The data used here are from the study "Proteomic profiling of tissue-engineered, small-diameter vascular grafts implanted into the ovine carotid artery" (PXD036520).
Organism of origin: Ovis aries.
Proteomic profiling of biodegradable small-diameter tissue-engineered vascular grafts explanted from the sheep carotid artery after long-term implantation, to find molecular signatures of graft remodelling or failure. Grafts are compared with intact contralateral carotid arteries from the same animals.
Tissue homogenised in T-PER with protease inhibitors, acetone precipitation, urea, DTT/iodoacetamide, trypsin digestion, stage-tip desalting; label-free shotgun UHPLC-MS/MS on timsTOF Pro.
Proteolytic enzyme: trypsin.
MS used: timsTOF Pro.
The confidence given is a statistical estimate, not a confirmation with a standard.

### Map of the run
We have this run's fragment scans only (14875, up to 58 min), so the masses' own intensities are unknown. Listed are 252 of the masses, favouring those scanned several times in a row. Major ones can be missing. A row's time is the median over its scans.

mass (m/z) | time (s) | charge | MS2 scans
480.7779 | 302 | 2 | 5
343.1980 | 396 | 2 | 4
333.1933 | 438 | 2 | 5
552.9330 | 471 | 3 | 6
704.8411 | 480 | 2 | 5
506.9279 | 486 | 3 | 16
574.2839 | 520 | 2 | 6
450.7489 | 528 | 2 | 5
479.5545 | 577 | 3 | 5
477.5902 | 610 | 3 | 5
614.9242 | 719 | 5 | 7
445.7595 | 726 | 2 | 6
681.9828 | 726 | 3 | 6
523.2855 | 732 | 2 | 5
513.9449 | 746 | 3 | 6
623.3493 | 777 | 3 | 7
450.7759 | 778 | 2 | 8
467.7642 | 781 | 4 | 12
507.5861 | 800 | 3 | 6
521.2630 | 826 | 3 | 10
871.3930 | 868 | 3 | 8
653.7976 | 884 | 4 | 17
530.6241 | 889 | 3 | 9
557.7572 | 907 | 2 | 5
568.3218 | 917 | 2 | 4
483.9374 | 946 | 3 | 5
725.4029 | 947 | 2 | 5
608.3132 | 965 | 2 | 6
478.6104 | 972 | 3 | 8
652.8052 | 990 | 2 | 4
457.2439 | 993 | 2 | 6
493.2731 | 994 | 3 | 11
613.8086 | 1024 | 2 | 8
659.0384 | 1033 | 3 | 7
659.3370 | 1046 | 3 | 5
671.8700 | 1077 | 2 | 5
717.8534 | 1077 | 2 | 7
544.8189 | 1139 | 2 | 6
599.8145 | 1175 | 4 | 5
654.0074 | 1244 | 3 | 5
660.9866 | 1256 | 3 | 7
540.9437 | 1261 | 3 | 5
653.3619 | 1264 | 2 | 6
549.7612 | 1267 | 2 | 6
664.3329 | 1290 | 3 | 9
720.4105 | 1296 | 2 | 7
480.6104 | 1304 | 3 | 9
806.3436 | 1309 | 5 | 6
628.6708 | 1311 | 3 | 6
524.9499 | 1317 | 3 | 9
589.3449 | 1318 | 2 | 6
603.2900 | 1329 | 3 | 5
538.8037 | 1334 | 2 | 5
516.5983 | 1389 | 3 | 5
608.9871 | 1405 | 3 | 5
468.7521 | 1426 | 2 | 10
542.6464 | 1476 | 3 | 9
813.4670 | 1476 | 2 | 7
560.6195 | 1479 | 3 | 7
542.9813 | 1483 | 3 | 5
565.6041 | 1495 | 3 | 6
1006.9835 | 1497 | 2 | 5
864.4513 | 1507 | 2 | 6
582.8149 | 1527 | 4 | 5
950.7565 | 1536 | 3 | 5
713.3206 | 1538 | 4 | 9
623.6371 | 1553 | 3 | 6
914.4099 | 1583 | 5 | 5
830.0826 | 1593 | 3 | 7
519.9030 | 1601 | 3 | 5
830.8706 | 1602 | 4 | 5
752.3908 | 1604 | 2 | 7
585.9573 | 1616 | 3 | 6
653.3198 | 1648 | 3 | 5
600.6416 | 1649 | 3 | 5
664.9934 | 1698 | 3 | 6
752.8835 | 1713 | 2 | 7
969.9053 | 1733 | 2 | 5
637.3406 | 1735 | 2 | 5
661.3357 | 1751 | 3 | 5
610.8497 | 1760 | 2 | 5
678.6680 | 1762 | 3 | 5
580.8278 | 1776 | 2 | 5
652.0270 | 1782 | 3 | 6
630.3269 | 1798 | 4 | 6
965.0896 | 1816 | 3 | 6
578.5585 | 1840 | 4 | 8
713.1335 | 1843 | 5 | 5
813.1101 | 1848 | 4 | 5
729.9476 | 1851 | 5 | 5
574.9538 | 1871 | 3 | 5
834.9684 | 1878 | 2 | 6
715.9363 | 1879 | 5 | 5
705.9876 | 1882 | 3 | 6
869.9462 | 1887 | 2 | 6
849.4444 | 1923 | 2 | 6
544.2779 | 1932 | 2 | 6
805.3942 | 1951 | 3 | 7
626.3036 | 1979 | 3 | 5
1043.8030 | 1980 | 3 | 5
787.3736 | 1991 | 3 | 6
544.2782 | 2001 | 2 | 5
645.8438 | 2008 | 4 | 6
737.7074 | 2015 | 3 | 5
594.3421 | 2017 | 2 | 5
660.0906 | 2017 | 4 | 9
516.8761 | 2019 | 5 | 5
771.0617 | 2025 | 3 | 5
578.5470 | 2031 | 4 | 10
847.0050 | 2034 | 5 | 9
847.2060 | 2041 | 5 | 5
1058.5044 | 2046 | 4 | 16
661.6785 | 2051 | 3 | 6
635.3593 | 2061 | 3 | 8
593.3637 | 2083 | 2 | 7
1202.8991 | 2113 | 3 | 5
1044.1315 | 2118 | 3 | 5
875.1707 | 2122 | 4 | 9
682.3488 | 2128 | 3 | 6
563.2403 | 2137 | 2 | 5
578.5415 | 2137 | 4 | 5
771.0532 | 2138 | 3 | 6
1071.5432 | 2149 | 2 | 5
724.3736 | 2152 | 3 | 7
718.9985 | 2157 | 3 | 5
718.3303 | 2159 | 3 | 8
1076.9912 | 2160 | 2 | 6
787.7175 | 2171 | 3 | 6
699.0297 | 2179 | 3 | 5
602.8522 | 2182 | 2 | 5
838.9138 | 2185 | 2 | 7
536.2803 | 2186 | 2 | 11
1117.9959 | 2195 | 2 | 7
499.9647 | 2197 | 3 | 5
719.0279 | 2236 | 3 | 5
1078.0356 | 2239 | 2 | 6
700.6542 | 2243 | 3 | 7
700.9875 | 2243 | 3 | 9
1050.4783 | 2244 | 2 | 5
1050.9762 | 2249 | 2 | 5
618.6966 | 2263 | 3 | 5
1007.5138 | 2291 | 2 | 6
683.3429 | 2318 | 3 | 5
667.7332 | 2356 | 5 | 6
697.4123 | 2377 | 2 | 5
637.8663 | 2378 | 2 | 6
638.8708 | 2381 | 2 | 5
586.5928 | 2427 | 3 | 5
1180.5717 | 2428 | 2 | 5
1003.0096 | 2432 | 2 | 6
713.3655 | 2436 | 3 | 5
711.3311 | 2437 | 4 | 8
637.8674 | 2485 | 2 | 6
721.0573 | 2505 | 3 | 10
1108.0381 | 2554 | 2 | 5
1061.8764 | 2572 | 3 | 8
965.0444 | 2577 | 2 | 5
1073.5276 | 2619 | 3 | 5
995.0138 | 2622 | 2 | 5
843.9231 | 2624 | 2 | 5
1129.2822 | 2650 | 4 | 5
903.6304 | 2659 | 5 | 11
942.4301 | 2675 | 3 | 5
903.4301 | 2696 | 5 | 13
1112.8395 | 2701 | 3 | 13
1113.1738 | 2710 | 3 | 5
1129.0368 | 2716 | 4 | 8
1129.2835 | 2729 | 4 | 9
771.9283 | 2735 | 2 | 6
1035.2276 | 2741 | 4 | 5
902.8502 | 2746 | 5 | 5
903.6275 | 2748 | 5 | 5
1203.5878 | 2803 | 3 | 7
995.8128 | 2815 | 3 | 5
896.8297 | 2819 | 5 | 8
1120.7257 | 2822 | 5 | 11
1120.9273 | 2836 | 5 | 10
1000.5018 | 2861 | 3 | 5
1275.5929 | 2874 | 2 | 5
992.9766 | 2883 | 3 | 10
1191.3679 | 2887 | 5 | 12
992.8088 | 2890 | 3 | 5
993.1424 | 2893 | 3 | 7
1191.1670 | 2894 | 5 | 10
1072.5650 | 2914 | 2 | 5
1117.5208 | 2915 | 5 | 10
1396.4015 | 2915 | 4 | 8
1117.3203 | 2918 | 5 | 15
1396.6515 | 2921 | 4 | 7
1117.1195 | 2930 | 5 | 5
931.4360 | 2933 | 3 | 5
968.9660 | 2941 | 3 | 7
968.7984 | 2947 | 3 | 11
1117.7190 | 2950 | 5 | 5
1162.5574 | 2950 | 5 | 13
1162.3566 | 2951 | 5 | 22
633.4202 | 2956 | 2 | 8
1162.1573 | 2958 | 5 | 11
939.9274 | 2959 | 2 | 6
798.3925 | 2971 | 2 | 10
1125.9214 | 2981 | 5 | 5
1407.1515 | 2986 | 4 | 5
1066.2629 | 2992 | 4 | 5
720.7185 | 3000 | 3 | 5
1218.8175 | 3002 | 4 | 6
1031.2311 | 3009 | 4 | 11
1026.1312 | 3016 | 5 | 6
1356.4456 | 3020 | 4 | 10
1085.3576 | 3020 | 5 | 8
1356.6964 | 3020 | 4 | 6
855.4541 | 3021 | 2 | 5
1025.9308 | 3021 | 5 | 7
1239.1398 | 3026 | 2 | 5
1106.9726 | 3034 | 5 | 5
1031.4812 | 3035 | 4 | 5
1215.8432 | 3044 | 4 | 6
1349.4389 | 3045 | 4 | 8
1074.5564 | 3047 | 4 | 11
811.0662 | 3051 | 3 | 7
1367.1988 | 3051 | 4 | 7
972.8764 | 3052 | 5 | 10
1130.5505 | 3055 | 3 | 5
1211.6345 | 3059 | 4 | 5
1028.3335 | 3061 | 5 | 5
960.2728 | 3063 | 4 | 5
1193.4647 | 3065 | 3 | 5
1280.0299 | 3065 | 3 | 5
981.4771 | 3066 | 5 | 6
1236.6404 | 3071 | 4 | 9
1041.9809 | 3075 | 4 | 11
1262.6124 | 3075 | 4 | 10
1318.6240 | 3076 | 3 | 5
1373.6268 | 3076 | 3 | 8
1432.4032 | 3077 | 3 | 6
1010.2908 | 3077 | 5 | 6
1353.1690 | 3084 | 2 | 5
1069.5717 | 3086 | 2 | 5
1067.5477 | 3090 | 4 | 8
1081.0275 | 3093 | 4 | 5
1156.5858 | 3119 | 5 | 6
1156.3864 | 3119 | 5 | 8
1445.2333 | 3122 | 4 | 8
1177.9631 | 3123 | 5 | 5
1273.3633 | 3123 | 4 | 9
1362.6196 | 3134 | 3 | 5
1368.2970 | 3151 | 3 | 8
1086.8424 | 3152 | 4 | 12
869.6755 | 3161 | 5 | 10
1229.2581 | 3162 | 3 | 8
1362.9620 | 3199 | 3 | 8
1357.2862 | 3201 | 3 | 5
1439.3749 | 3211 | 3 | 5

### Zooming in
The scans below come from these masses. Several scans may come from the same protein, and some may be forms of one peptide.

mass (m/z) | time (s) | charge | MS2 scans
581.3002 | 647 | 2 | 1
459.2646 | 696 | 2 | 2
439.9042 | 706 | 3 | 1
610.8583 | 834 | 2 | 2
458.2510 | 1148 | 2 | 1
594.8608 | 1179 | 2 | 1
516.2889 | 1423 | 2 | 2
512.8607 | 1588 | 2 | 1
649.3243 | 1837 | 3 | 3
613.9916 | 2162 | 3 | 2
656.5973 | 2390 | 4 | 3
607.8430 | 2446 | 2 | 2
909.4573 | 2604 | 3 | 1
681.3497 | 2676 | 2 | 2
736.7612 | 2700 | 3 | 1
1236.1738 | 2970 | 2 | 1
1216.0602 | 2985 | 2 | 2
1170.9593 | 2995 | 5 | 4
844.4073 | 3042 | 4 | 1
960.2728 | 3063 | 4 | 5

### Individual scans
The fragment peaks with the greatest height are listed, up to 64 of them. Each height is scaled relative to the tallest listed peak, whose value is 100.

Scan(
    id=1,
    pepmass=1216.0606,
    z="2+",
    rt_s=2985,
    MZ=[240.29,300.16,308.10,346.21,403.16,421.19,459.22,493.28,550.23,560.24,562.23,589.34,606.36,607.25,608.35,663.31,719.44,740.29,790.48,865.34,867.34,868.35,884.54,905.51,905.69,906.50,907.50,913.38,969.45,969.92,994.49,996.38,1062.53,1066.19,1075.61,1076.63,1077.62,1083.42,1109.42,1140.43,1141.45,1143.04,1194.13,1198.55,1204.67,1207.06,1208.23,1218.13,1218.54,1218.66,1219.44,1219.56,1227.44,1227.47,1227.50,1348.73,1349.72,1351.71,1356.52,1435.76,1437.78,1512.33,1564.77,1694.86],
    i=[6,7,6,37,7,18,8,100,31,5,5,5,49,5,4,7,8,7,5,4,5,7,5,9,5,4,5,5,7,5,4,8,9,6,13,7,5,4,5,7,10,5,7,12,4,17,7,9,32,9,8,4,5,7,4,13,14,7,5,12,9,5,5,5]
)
Ranking:
1. FC(cam)LEGMEESGSEGLDALIFAQK (confidence 99%)
Ion assignments:
ion	m/z
y4+	493.28
y5+	606.36
y3+	346.21
b4+	550.23
b3+	421.19
p-H2O++	1207.06
y13+	1348.73
y10+	1075.61
y14+	1435.76
y20++	1062.53
y8+	905.51
y6+	719.44
b8+	996.38
internal LEG	300.16
b11+	1227.47
b10+	1140.43
b2+	308.10
b12+	1356.52
y7+	790.48
b5+	607.25
b7+	867.34
y15+	1564.77
y5-NH3+	589.34
b9+	1083.42
y11+	1204.67

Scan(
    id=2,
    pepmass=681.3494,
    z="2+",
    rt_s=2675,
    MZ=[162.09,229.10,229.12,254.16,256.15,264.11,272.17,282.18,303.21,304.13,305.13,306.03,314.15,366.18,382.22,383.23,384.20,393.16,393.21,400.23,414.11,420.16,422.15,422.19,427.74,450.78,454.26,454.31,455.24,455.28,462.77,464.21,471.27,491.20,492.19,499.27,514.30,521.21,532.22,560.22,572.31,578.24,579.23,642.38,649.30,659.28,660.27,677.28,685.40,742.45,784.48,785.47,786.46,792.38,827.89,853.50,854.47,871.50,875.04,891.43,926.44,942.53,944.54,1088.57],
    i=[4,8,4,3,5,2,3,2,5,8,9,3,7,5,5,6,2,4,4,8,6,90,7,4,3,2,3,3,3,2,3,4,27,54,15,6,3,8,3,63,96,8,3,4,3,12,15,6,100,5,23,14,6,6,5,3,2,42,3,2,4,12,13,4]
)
Ranking:
1. C(pyrocam)LYASVLTAQPR (confidence 75%)
2. another sequence or form (confidence 25%)
Ion assignments:
ion	m/z
y6+	685.40
y5+	572.31
b3+	420.16
b5-H2O+	560.22
b4+	491.20
y8+	871.50
y4+	471.27
y7+	784.48
b6-H2O+	659.28
y9+	942.53
a2+	229.10
y3+	400.23
y10-NH3+	1088.57
y8-NH3++	427.74
y2+	272.17
y2-H2O+	254.16
y9-H2O++	462.77
y8-H2O+	853.50
y8-NH3+	854.47
b8+	891.43

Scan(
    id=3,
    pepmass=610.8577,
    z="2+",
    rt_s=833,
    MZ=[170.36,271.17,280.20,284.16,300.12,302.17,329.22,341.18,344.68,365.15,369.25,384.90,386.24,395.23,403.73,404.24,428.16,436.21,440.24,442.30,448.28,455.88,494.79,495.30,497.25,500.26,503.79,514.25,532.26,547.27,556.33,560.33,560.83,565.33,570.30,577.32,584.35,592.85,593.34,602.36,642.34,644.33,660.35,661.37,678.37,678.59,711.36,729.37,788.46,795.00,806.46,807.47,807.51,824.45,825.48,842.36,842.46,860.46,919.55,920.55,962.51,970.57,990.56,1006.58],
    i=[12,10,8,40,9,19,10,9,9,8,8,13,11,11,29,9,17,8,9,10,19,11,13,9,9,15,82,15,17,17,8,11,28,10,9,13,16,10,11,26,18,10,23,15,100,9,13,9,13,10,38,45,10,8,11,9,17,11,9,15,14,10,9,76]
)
Ranking:
1. TLSIKTESTLK (confidence 99%)
Ion assignments:
ion	m/z
y6+	678.37
y9++	503.79
y9+	1006.58
b3-H2O+	284.16
y7+	806.46
y7++	403.73
y6-H2O+	660.35
b3+	302.17
y4+	448.28
b8-H2O+	842.46
y9-H2O++	494.79
y7-H2O+	788.46
y5+	577.32
y10++	560.33
b8+	860.46
internal SIK	329.22
internal LSIK	442.30
y8+	919.55

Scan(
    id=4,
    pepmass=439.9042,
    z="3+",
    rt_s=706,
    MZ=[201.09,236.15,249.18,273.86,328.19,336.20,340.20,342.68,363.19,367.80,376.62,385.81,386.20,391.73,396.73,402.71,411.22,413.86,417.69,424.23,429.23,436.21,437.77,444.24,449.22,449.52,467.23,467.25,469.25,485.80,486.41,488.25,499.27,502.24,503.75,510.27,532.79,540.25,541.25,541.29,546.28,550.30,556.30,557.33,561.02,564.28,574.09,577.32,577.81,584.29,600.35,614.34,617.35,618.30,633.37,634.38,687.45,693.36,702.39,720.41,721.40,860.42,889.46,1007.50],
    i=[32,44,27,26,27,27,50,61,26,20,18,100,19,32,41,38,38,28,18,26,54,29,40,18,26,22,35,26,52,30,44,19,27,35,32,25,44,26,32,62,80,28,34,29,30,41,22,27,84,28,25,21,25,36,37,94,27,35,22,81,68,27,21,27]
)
Ranking:
1. FAELHSPNKFK (confidence 90%)
Ion assignments:
ion	m/z
y6+	720.41
y9-H2O++	541.29
y7++	429.23
y5+	633.37
b9-H2O++	503.75
y9++	550.30
b9-NH3+	1007.50
y6-H2O+	702.39

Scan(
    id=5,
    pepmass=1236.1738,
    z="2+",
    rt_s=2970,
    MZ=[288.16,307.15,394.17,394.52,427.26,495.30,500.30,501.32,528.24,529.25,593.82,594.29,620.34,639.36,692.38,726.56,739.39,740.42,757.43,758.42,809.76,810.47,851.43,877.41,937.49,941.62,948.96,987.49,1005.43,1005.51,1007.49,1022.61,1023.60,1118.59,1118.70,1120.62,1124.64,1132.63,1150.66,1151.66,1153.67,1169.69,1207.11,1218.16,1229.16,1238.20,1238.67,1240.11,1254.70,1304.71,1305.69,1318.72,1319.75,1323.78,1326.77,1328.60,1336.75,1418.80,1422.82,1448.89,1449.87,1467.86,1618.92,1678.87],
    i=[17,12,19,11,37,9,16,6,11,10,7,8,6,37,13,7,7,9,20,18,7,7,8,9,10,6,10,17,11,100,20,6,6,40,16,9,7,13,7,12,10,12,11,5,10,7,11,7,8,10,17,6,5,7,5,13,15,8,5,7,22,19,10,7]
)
Ranking:
1. DVVLTQTPLSLSVIPGGTVSISC(cam)K (confidence 90%)
Ion assignments:
ion	m/z
y10+	1005.51
y11+	1118.59
b4+	427.26
internal SLS	288.16
y10-H2O+	987.49
y2+	307.15
y22-NH3++	1120.62
y5+	594.29
y8+	851.43
b12+	1254.70

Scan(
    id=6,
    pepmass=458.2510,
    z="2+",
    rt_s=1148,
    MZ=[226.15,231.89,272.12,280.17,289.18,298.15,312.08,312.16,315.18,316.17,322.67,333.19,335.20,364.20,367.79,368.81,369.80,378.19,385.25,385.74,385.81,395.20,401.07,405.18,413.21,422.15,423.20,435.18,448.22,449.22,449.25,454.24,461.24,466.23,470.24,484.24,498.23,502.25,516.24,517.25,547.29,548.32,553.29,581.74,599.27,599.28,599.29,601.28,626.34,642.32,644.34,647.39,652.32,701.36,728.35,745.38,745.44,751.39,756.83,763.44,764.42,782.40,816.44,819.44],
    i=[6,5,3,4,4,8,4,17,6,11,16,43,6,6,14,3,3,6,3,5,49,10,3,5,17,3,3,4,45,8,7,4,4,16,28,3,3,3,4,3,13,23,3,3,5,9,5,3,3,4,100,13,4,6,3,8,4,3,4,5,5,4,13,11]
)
Ranking:
1. VATPVDWK (confidence 99%)
Ion assignments:
ion	m/z
y5+	644.34
y3+	448.22
y2+	333.19
internal PVD	312.16
y5++	322.67
y4+	547.29
y7+	816.44
y2-NH3+	316.17
y6+	745.38
p-H2O++	449.25
y2-H2O+	315.18
y6-H2O++	364.20
y6-NH3+	728.35
y5-H2O+	626.34
internal PVDW	498.23

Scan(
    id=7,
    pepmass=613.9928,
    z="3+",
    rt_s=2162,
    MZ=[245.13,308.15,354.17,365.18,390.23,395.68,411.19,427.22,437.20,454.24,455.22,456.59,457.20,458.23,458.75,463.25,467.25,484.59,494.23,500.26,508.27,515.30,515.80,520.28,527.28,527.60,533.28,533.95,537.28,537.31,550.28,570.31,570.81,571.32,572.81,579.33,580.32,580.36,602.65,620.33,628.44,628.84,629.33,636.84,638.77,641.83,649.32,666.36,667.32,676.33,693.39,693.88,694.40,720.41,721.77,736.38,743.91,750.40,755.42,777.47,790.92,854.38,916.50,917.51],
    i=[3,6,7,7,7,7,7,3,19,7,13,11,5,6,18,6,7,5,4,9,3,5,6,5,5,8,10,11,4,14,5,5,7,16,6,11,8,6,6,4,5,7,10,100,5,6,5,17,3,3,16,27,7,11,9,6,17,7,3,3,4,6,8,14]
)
Ranking:
1. (pyro)-QLETIDQLHLEYAKR (confidence 99%)
Ion assignments:
ion	m/z
y10++	636.84
b4-H2O+	437.20
y7++	458.75
y5+	666.36
y12++	743.91
y11++	693.39
y4+	537.31
b4+	455.22
y9++	579.33
y7+	916.50
y9-NH3++	570.81
b3+	354.17
y6++	390.23
internal TIDQ	458.23
y8++ isotope	515.80
b5-H2O+	550.28
y5-NH3+	649.32
y8++	515.30
y4-NH3+	520.28

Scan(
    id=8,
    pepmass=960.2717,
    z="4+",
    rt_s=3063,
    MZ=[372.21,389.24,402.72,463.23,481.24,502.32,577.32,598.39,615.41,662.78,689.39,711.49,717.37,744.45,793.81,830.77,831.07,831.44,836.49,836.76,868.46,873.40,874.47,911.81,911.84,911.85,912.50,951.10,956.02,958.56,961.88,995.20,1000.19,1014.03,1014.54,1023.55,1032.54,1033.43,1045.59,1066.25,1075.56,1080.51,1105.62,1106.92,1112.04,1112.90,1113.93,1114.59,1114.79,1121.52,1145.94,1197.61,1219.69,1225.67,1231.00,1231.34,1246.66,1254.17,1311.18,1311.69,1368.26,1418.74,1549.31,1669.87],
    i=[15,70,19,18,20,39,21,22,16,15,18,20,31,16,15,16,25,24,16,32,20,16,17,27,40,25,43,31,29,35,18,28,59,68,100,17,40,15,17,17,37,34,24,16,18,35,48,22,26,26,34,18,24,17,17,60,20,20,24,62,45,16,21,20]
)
Ranking:
1. AKLTISPDYAYGATGHPGIIPPNATLIFDVELLKLE (confidence 90%)
Ion assignments:
ion	m/z
b20++ isotope	1014.54
y3+	389.24
b20++	1014.03
b35+++ isotope	1231.34
y4+	502.32
y30+++	1075.56
b32+++	1112.90
y8+	958.56
p-NH3++++	956.02
b27+++	911.81
y9+	1105.62
y5-NH3+	598.39
b25++	1254.17
internal PPNAT	481.24
b35+++	1231.00
y6+	744.45
y5+	615.41
y3-NH3+	372.21

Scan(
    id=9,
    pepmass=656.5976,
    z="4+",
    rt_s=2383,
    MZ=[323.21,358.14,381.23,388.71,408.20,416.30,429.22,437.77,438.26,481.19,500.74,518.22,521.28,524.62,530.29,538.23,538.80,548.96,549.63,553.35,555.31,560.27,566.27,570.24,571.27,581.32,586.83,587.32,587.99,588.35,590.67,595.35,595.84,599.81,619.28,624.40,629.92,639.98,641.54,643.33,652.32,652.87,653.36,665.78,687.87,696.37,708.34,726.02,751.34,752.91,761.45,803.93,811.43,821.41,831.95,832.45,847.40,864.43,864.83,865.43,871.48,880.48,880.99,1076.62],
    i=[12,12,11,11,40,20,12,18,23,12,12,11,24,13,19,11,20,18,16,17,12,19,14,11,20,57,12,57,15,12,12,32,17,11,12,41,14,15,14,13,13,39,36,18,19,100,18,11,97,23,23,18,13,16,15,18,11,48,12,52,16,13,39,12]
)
Ranking: none found

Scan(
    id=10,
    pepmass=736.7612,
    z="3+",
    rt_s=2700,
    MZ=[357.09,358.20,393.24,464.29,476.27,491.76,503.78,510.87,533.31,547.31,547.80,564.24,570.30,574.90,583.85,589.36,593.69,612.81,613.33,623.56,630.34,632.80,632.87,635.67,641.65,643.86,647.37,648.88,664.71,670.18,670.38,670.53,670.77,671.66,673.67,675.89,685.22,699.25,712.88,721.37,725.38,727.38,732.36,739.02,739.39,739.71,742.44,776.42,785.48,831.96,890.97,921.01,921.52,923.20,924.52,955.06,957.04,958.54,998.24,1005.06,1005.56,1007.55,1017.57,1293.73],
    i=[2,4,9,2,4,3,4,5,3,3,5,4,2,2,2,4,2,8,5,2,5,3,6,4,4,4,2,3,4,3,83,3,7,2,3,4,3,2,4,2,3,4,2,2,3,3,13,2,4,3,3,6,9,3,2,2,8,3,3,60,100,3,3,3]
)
Ranking:
1. AKPALEDLRQGLMPVLESLK (confidence 90%)
Ion assignments:
ion	m/z
y18++ isotope	1005.56
y18+++	670.38
y18++	1005.06
y13++	742.44
y16++ isotope	921.52
y7++	393.24
y16++	921.01
y7+	785.48
y4+	476.27
y5+	589.36
b7+	725.38
b5-NH3+	464.29

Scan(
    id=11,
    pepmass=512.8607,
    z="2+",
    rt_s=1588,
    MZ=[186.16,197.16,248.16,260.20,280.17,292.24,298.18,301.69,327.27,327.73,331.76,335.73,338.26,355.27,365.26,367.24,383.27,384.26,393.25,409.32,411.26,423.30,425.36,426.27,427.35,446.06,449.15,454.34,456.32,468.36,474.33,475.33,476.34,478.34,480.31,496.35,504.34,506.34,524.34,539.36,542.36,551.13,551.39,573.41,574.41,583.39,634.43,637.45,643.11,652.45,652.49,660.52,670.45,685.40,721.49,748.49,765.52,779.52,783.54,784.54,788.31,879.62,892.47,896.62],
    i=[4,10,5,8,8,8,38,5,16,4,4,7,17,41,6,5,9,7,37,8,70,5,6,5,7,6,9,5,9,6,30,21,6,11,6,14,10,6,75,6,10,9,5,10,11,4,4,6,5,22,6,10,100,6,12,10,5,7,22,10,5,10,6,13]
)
Ranking:
1. KLIPVTIIK (confidence 99%)
Ion assignments:
ion	m/z
y6+	670.45
internal PVTII	524.34
internal IPVT	411.26
b3+	355.27
internal PVT	298.18
y4+	474.33
y7+	783.54
b6+	652.45
a3+	327.27
y8+	896.62
b7-NH3+	748.49
y5+	573.41
p-NH3++	504.34
y4-H2O+	456.32
b7++	383.27
y2+	260.20
internal PVT-H2O	280.17
y6++	335.73
internal LIPV	423.30
b7+	765.52
b5+	551.39
b6-H2O+	634.43

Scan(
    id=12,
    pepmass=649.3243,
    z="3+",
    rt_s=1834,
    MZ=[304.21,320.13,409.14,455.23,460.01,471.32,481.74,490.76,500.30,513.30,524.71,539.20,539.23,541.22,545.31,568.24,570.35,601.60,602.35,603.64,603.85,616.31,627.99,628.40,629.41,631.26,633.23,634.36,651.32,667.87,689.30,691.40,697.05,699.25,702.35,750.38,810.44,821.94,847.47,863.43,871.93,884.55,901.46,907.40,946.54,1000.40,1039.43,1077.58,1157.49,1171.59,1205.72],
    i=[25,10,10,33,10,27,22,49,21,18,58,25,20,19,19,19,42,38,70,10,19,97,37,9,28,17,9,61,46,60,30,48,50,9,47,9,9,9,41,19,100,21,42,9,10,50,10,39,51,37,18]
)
Ranking:
1. GFDEYMKEVGVGM(ox)ALRK (confidence 90%)
Ion assignments:
ion	m/z
y11++	602.35
y5+	634.36
y12++	667.87
b8+	1000.40
y6+	691.40
y11-CH4SO++	570.35
y8+	847.47
p-CH4SO+++	627.99
b3+	320.13
y9+	946.54

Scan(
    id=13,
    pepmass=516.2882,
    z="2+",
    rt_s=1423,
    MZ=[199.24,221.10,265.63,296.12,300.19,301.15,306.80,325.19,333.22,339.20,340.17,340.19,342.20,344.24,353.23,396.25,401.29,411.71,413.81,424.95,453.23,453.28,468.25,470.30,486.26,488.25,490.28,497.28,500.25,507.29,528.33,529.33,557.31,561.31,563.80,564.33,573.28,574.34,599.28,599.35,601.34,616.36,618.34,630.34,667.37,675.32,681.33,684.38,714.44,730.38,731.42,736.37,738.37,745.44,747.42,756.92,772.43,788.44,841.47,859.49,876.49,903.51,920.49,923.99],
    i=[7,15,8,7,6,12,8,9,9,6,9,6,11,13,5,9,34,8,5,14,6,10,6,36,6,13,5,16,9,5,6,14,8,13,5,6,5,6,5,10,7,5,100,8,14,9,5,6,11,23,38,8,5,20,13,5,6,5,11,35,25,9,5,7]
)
Ranking:
1. TAQIGC(cam)LLR (confidence 99%)
Ion assignments:
ion	m/z
y5+	618.34
y6+	731.42
y7+	859.49
y3+	401.29
y4+	561.31
b3+	301.15
p-H2O++	507.29

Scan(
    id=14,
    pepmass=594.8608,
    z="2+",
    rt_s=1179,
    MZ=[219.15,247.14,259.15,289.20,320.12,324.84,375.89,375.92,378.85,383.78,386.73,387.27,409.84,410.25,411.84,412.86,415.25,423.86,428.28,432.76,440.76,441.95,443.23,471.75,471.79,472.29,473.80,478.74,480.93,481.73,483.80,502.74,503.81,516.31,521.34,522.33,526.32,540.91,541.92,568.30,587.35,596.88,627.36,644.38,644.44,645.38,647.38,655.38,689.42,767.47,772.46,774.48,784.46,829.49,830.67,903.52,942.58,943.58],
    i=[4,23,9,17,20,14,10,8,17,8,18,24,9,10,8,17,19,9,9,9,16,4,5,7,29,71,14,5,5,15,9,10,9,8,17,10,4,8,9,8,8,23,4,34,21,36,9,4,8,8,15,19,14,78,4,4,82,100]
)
Ranking:
1. FVLGKQEVIR (confidence 99%)
Ion assignments:
ion	m/z
y8+	942.58
y7+	829.49
y5+	644.38
y8++	471.79
y3+	387.27
b2+	247.14
y7++	415.25
y6++	386.73
y6+	772.46
y4+	516.31
y5-NH3+	627.36

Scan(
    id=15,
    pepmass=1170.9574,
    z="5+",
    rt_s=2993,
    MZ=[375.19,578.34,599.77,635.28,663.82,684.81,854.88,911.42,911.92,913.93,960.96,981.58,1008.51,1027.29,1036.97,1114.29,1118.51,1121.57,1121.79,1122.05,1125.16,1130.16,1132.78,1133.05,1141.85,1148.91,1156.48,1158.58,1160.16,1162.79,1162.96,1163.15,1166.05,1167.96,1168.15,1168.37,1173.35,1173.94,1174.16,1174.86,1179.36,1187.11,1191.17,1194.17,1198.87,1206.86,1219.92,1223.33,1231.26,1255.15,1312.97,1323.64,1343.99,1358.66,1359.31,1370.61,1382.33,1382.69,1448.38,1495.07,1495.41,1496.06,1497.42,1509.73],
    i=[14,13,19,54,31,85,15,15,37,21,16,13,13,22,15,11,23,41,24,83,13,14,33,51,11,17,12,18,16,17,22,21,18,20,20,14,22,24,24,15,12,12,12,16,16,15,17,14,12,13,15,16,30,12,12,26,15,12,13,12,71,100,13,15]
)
Ranking: unknown

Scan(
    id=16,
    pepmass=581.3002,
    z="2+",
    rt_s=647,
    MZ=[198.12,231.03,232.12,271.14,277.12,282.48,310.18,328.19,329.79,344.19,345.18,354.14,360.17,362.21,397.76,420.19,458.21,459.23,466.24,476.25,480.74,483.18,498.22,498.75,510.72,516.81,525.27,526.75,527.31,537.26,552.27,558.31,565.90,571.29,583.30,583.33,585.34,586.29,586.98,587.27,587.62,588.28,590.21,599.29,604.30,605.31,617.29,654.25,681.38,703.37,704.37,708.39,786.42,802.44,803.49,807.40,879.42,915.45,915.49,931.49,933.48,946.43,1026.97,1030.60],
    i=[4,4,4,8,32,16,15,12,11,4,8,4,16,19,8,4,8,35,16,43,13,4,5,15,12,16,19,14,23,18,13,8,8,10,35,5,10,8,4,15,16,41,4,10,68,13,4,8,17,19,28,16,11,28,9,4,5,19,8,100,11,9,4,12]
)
Ranking:
1. MVEVVQNQSK (confidence 99%)
Ion assignments:
ion	m/z
y8+	931.49
y5+	604.30
y4+	476.25
b4+	459.23
y7+	802.44
y6+	703.37
y3+	362.21
y5-NH3+	587.27
internal VEV-H2O	310.18
internal VEV	328.19
y3-NH3+	345.18
y5-H2O+	586.29
y3-H2O+	344.19

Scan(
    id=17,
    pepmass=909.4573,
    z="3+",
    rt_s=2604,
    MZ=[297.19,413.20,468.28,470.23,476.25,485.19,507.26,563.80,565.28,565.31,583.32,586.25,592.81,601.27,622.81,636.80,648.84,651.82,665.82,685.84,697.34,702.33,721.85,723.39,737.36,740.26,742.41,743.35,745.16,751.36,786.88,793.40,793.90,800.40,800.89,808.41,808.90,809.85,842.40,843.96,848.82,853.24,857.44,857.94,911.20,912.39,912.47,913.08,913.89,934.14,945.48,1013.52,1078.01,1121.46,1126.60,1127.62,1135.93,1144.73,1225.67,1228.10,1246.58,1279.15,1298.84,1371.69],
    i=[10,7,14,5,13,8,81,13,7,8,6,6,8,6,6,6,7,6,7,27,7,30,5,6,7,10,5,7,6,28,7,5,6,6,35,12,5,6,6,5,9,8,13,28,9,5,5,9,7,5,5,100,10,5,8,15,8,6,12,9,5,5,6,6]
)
Ranking:
1. VATPVDWKN(deam)GDSVMVLPTIPEEEAK (confidence 80%)
2. another sequence or form (confidence 20%)
Ion assignments:
ion	m/z
y9+	1013.52
y9++	507.26
b15++	800.89
y6+	702.33
y16++	857.94
b14++	751.36
b13++	685.84
b5+	468.28
y10++	563.80
b16++	857.44
y11+	1225.67
y22++	1228.10
y10+	1126.60
internal PEEE	485.19
b23-NH3++	1246.58

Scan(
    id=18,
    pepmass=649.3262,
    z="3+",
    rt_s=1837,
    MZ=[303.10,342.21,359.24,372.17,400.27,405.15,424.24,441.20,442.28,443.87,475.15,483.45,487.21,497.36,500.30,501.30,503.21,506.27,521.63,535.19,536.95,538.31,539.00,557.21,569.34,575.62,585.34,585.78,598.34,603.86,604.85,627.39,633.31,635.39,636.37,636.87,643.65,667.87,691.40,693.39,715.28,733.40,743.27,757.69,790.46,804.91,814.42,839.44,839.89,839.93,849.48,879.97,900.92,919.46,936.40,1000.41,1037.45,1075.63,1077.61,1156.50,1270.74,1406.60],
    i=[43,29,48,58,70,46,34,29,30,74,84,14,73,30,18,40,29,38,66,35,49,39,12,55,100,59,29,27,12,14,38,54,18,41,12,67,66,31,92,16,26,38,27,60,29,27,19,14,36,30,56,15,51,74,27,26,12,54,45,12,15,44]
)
The same precursor as scan 12 and at about the same time. The peaks in common include that scan's b8+, y6+ and y12++.
Ranking:
1. GFDEYMKEVGVGM(ox)ALRK (confidence 90%)
Ion assignments:
ion	m/z
y6+	691.40
p-NH3+++	643.65
y10++	538.31
y8++	424.24
y12++	667.87
y7+	790.46
b6+	743.27
y14-H2O++	804.91
a6+	715.28
b8+	1000.41
b10+	1156.50

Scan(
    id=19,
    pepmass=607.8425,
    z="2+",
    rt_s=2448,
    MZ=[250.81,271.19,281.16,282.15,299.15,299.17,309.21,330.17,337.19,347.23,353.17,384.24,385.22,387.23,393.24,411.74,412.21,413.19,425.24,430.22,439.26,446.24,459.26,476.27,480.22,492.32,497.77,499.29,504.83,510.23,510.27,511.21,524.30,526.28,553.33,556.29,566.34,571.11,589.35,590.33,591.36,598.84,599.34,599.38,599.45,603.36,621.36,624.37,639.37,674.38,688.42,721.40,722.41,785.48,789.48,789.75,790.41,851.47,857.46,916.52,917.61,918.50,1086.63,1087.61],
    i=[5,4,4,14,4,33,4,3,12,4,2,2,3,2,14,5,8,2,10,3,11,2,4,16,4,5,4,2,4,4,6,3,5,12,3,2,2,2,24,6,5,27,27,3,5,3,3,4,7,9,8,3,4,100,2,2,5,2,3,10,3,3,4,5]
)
Against scan 10, this peptide measures about 993.59 Da lighter. Recurring here: that scan's y4+, y5+, y7+ and y7++.
Ranking:
1. QGLMPVLESLK (confidence 99%)
Ion assignments:
ion	m/z
y7+	785.48
b3+	299.17
p-H2O++ isotope	599.34
p-H2O++	598.84
y5+	589.35
y4+	476.27
b3-NH3+	282.15
y7++	393.24
y8+	916.52
b4-H2O+	412.21
y6+	688.42
internal PVLESL	639.37
b5-NH3+	510.23
b3-H2O+	281.16
y10+	1086.63
y3+	347.23
b7-H2O+	721.40
y7-H2O++	384.24
b4-NH3+	413.19

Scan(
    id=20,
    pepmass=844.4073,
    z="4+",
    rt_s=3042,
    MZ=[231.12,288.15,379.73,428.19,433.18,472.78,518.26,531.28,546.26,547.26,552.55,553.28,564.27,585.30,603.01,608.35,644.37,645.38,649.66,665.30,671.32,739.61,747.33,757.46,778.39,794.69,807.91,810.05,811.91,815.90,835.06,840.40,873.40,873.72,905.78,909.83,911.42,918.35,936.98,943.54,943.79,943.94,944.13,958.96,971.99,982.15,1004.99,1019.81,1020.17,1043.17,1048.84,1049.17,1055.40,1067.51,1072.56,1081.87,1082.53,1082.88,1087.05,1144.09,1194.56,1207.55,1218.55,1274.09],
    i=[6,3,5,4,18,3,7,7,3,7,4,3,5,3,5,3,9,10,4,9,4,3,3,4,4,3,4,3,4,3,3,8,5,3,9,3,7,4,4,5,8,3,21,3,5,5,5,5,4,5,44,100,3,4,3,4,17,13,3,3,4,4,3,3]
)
Ranking:
1. MVSDINSGWQHLEQAEKGYEEWLLNEIR (confidence 90%)
Ion assignments:
ion	m/z
y26+++ isotope	1049.17
y26+++	1048.84
y23+++ isotope	944.13
b4+	433.18
y22+++	905.78
y5+	644.37
y23+++	943.79
a5+	518.26
y4+	531.28
b2+	231.12
b22+++	873.40
y7+	943.54
y6+	757.46
y27+++	1081.87
b21-H2O++	1207.55
b27+++	1067.51
b7+	747.33
b5+	546.26

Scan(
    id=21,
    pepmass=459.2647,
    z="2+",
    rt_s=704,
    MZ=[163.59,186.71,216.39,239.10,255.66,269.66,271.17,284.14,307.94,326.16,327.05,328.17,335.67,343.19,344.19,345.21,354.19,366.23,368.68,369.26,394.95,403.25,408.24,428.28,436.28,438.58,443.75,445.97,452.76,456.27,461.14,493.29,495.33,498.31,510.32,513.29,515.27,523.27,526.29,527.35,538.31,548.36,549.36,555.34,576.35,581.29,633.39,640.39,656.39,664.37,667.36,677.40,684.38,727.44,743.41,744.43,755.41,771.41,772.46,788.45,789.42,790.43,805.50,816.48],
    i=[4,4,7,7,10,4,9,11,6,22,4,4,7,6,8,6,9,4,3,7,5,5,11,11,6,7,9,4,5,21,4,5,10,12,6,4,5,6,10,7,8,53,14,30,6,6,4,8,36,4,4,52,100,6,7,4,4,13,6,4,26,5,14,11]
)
Ranking:
1. WRLVESK (confidence 99%)
Ion assignments:
ion	m/z
b5+	684.38
a5+	656.39
b4+	555.34
b2-NH3+	326.16
b3+	456.27
b6+	771.41
internal RLVE	498.31
a3+	428.28
b4-NH3+	538.31
a4+	527.35
internal RLV	369.26
b2+	343.19
b4-NH3++	269.66
b5-NH3+	667.36
y6++	366.23

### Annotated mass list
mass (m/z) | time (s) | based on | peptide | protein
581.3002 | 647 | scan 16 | MVEVVQNQSK | RRBP1
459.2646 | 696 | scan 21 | WRLVESK | FABP5
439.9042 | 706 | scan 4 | FAELHSPNKFK | Cytosolic non-specific dipeptidase (A0A835ZNK0)
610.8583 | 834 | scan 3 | TLSIKTESTLK | FABP5
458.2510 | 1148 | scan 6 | VATPVDWK | Prdx6
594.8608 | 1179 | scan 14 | FVLGKQEVIR | peptidylprolyl isomerase (A0A835ZVY6)
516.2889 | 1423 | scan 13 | TAQIGC(cam)LLR | AP-2 complex subunit alpha (A0A835ZUC3)
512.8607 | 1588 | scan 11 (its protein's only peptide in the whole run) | KLIPVTIIK | ABI3BP (rests on one peptide)
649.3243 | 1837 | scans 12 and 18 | GFDEYMKEVGVGM(ox)ALRK | FABP5
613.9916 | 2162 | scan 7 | (pyro)-QLETIDQLHLEYAKR | Uncharacterized protein (A0A6P7ERK2)
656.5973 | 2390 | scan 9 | no label | -
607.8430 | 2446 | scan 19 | QGLMPVLESLK | APOA1
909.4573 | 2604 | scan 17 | VATPVDWKN(deam)GDSVMVLPTIPEEEAK (uncertain) | Prdx6, if the peptide is right
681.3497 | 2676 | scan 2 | C(pyrocam)LYASVLTAQPR (uncertain) | EEF2, if the peptide is right
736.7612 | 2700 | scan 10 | AKPALEDLRQGLMPVLESLK | APOA1
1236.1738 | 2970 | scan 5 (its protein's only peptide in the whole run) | DVVLTQTPLSLSVIPGGTVSISC(cam)K | Ig-like domain-containing protein (A0A836A713) (rests on one peptide)
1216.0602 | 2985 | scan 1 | FC(cam)LEGMEESGSEGLDALIFAQK | Cytosolic non-specific dipeptidase (A0A835ZNK0)
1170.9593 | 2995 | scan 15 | no label | -
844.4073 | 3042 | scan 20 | MVSDINSGWQHLEQAEKGYEEWLLNEIR | Uncharacterized protein (A0A6P7ERK2)
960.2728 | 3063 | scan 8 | AKLTISPDYAYGATGHPGIIPPNATLIFDVELLKLE | peptidylprolyl isomerase (A0A835ZVY6)

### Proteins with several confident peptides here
- Scans 1 and 4: 2 peptides of Cytosolic non-specific dipeptidase (JEQ12_011836, A0A835ZNK0). These scans cover residues 160-181 and 365-375 of its 475 residues.
- Scans 3, 12, 18 and 21: 3 peptides of Fatty acid binding protein 5 (FABP5, A0AC11D781). These scans cover residues 11-34 and 51-61 of its 135 residues.
- Scans 7 and 20: 2 peptides of Uncharacterized protein (JEQ12_005272, A0A6P7ERK2). These scans cover residues 379-406 and 522-536 of its 911 residues.
- Scans 8 and 14: 2 peptides of peptidylprolyl isomerase (JEQ12_004494, A0A835ZVY6). These scans cover residues 49-58 and 73-108 of its 108 residues.
- Scans 10 and 19: 2 peptides of Apolipoprotein A1 (APOA1, A0AC11CS51). These scans cover residues 214-233 of its 250 residues.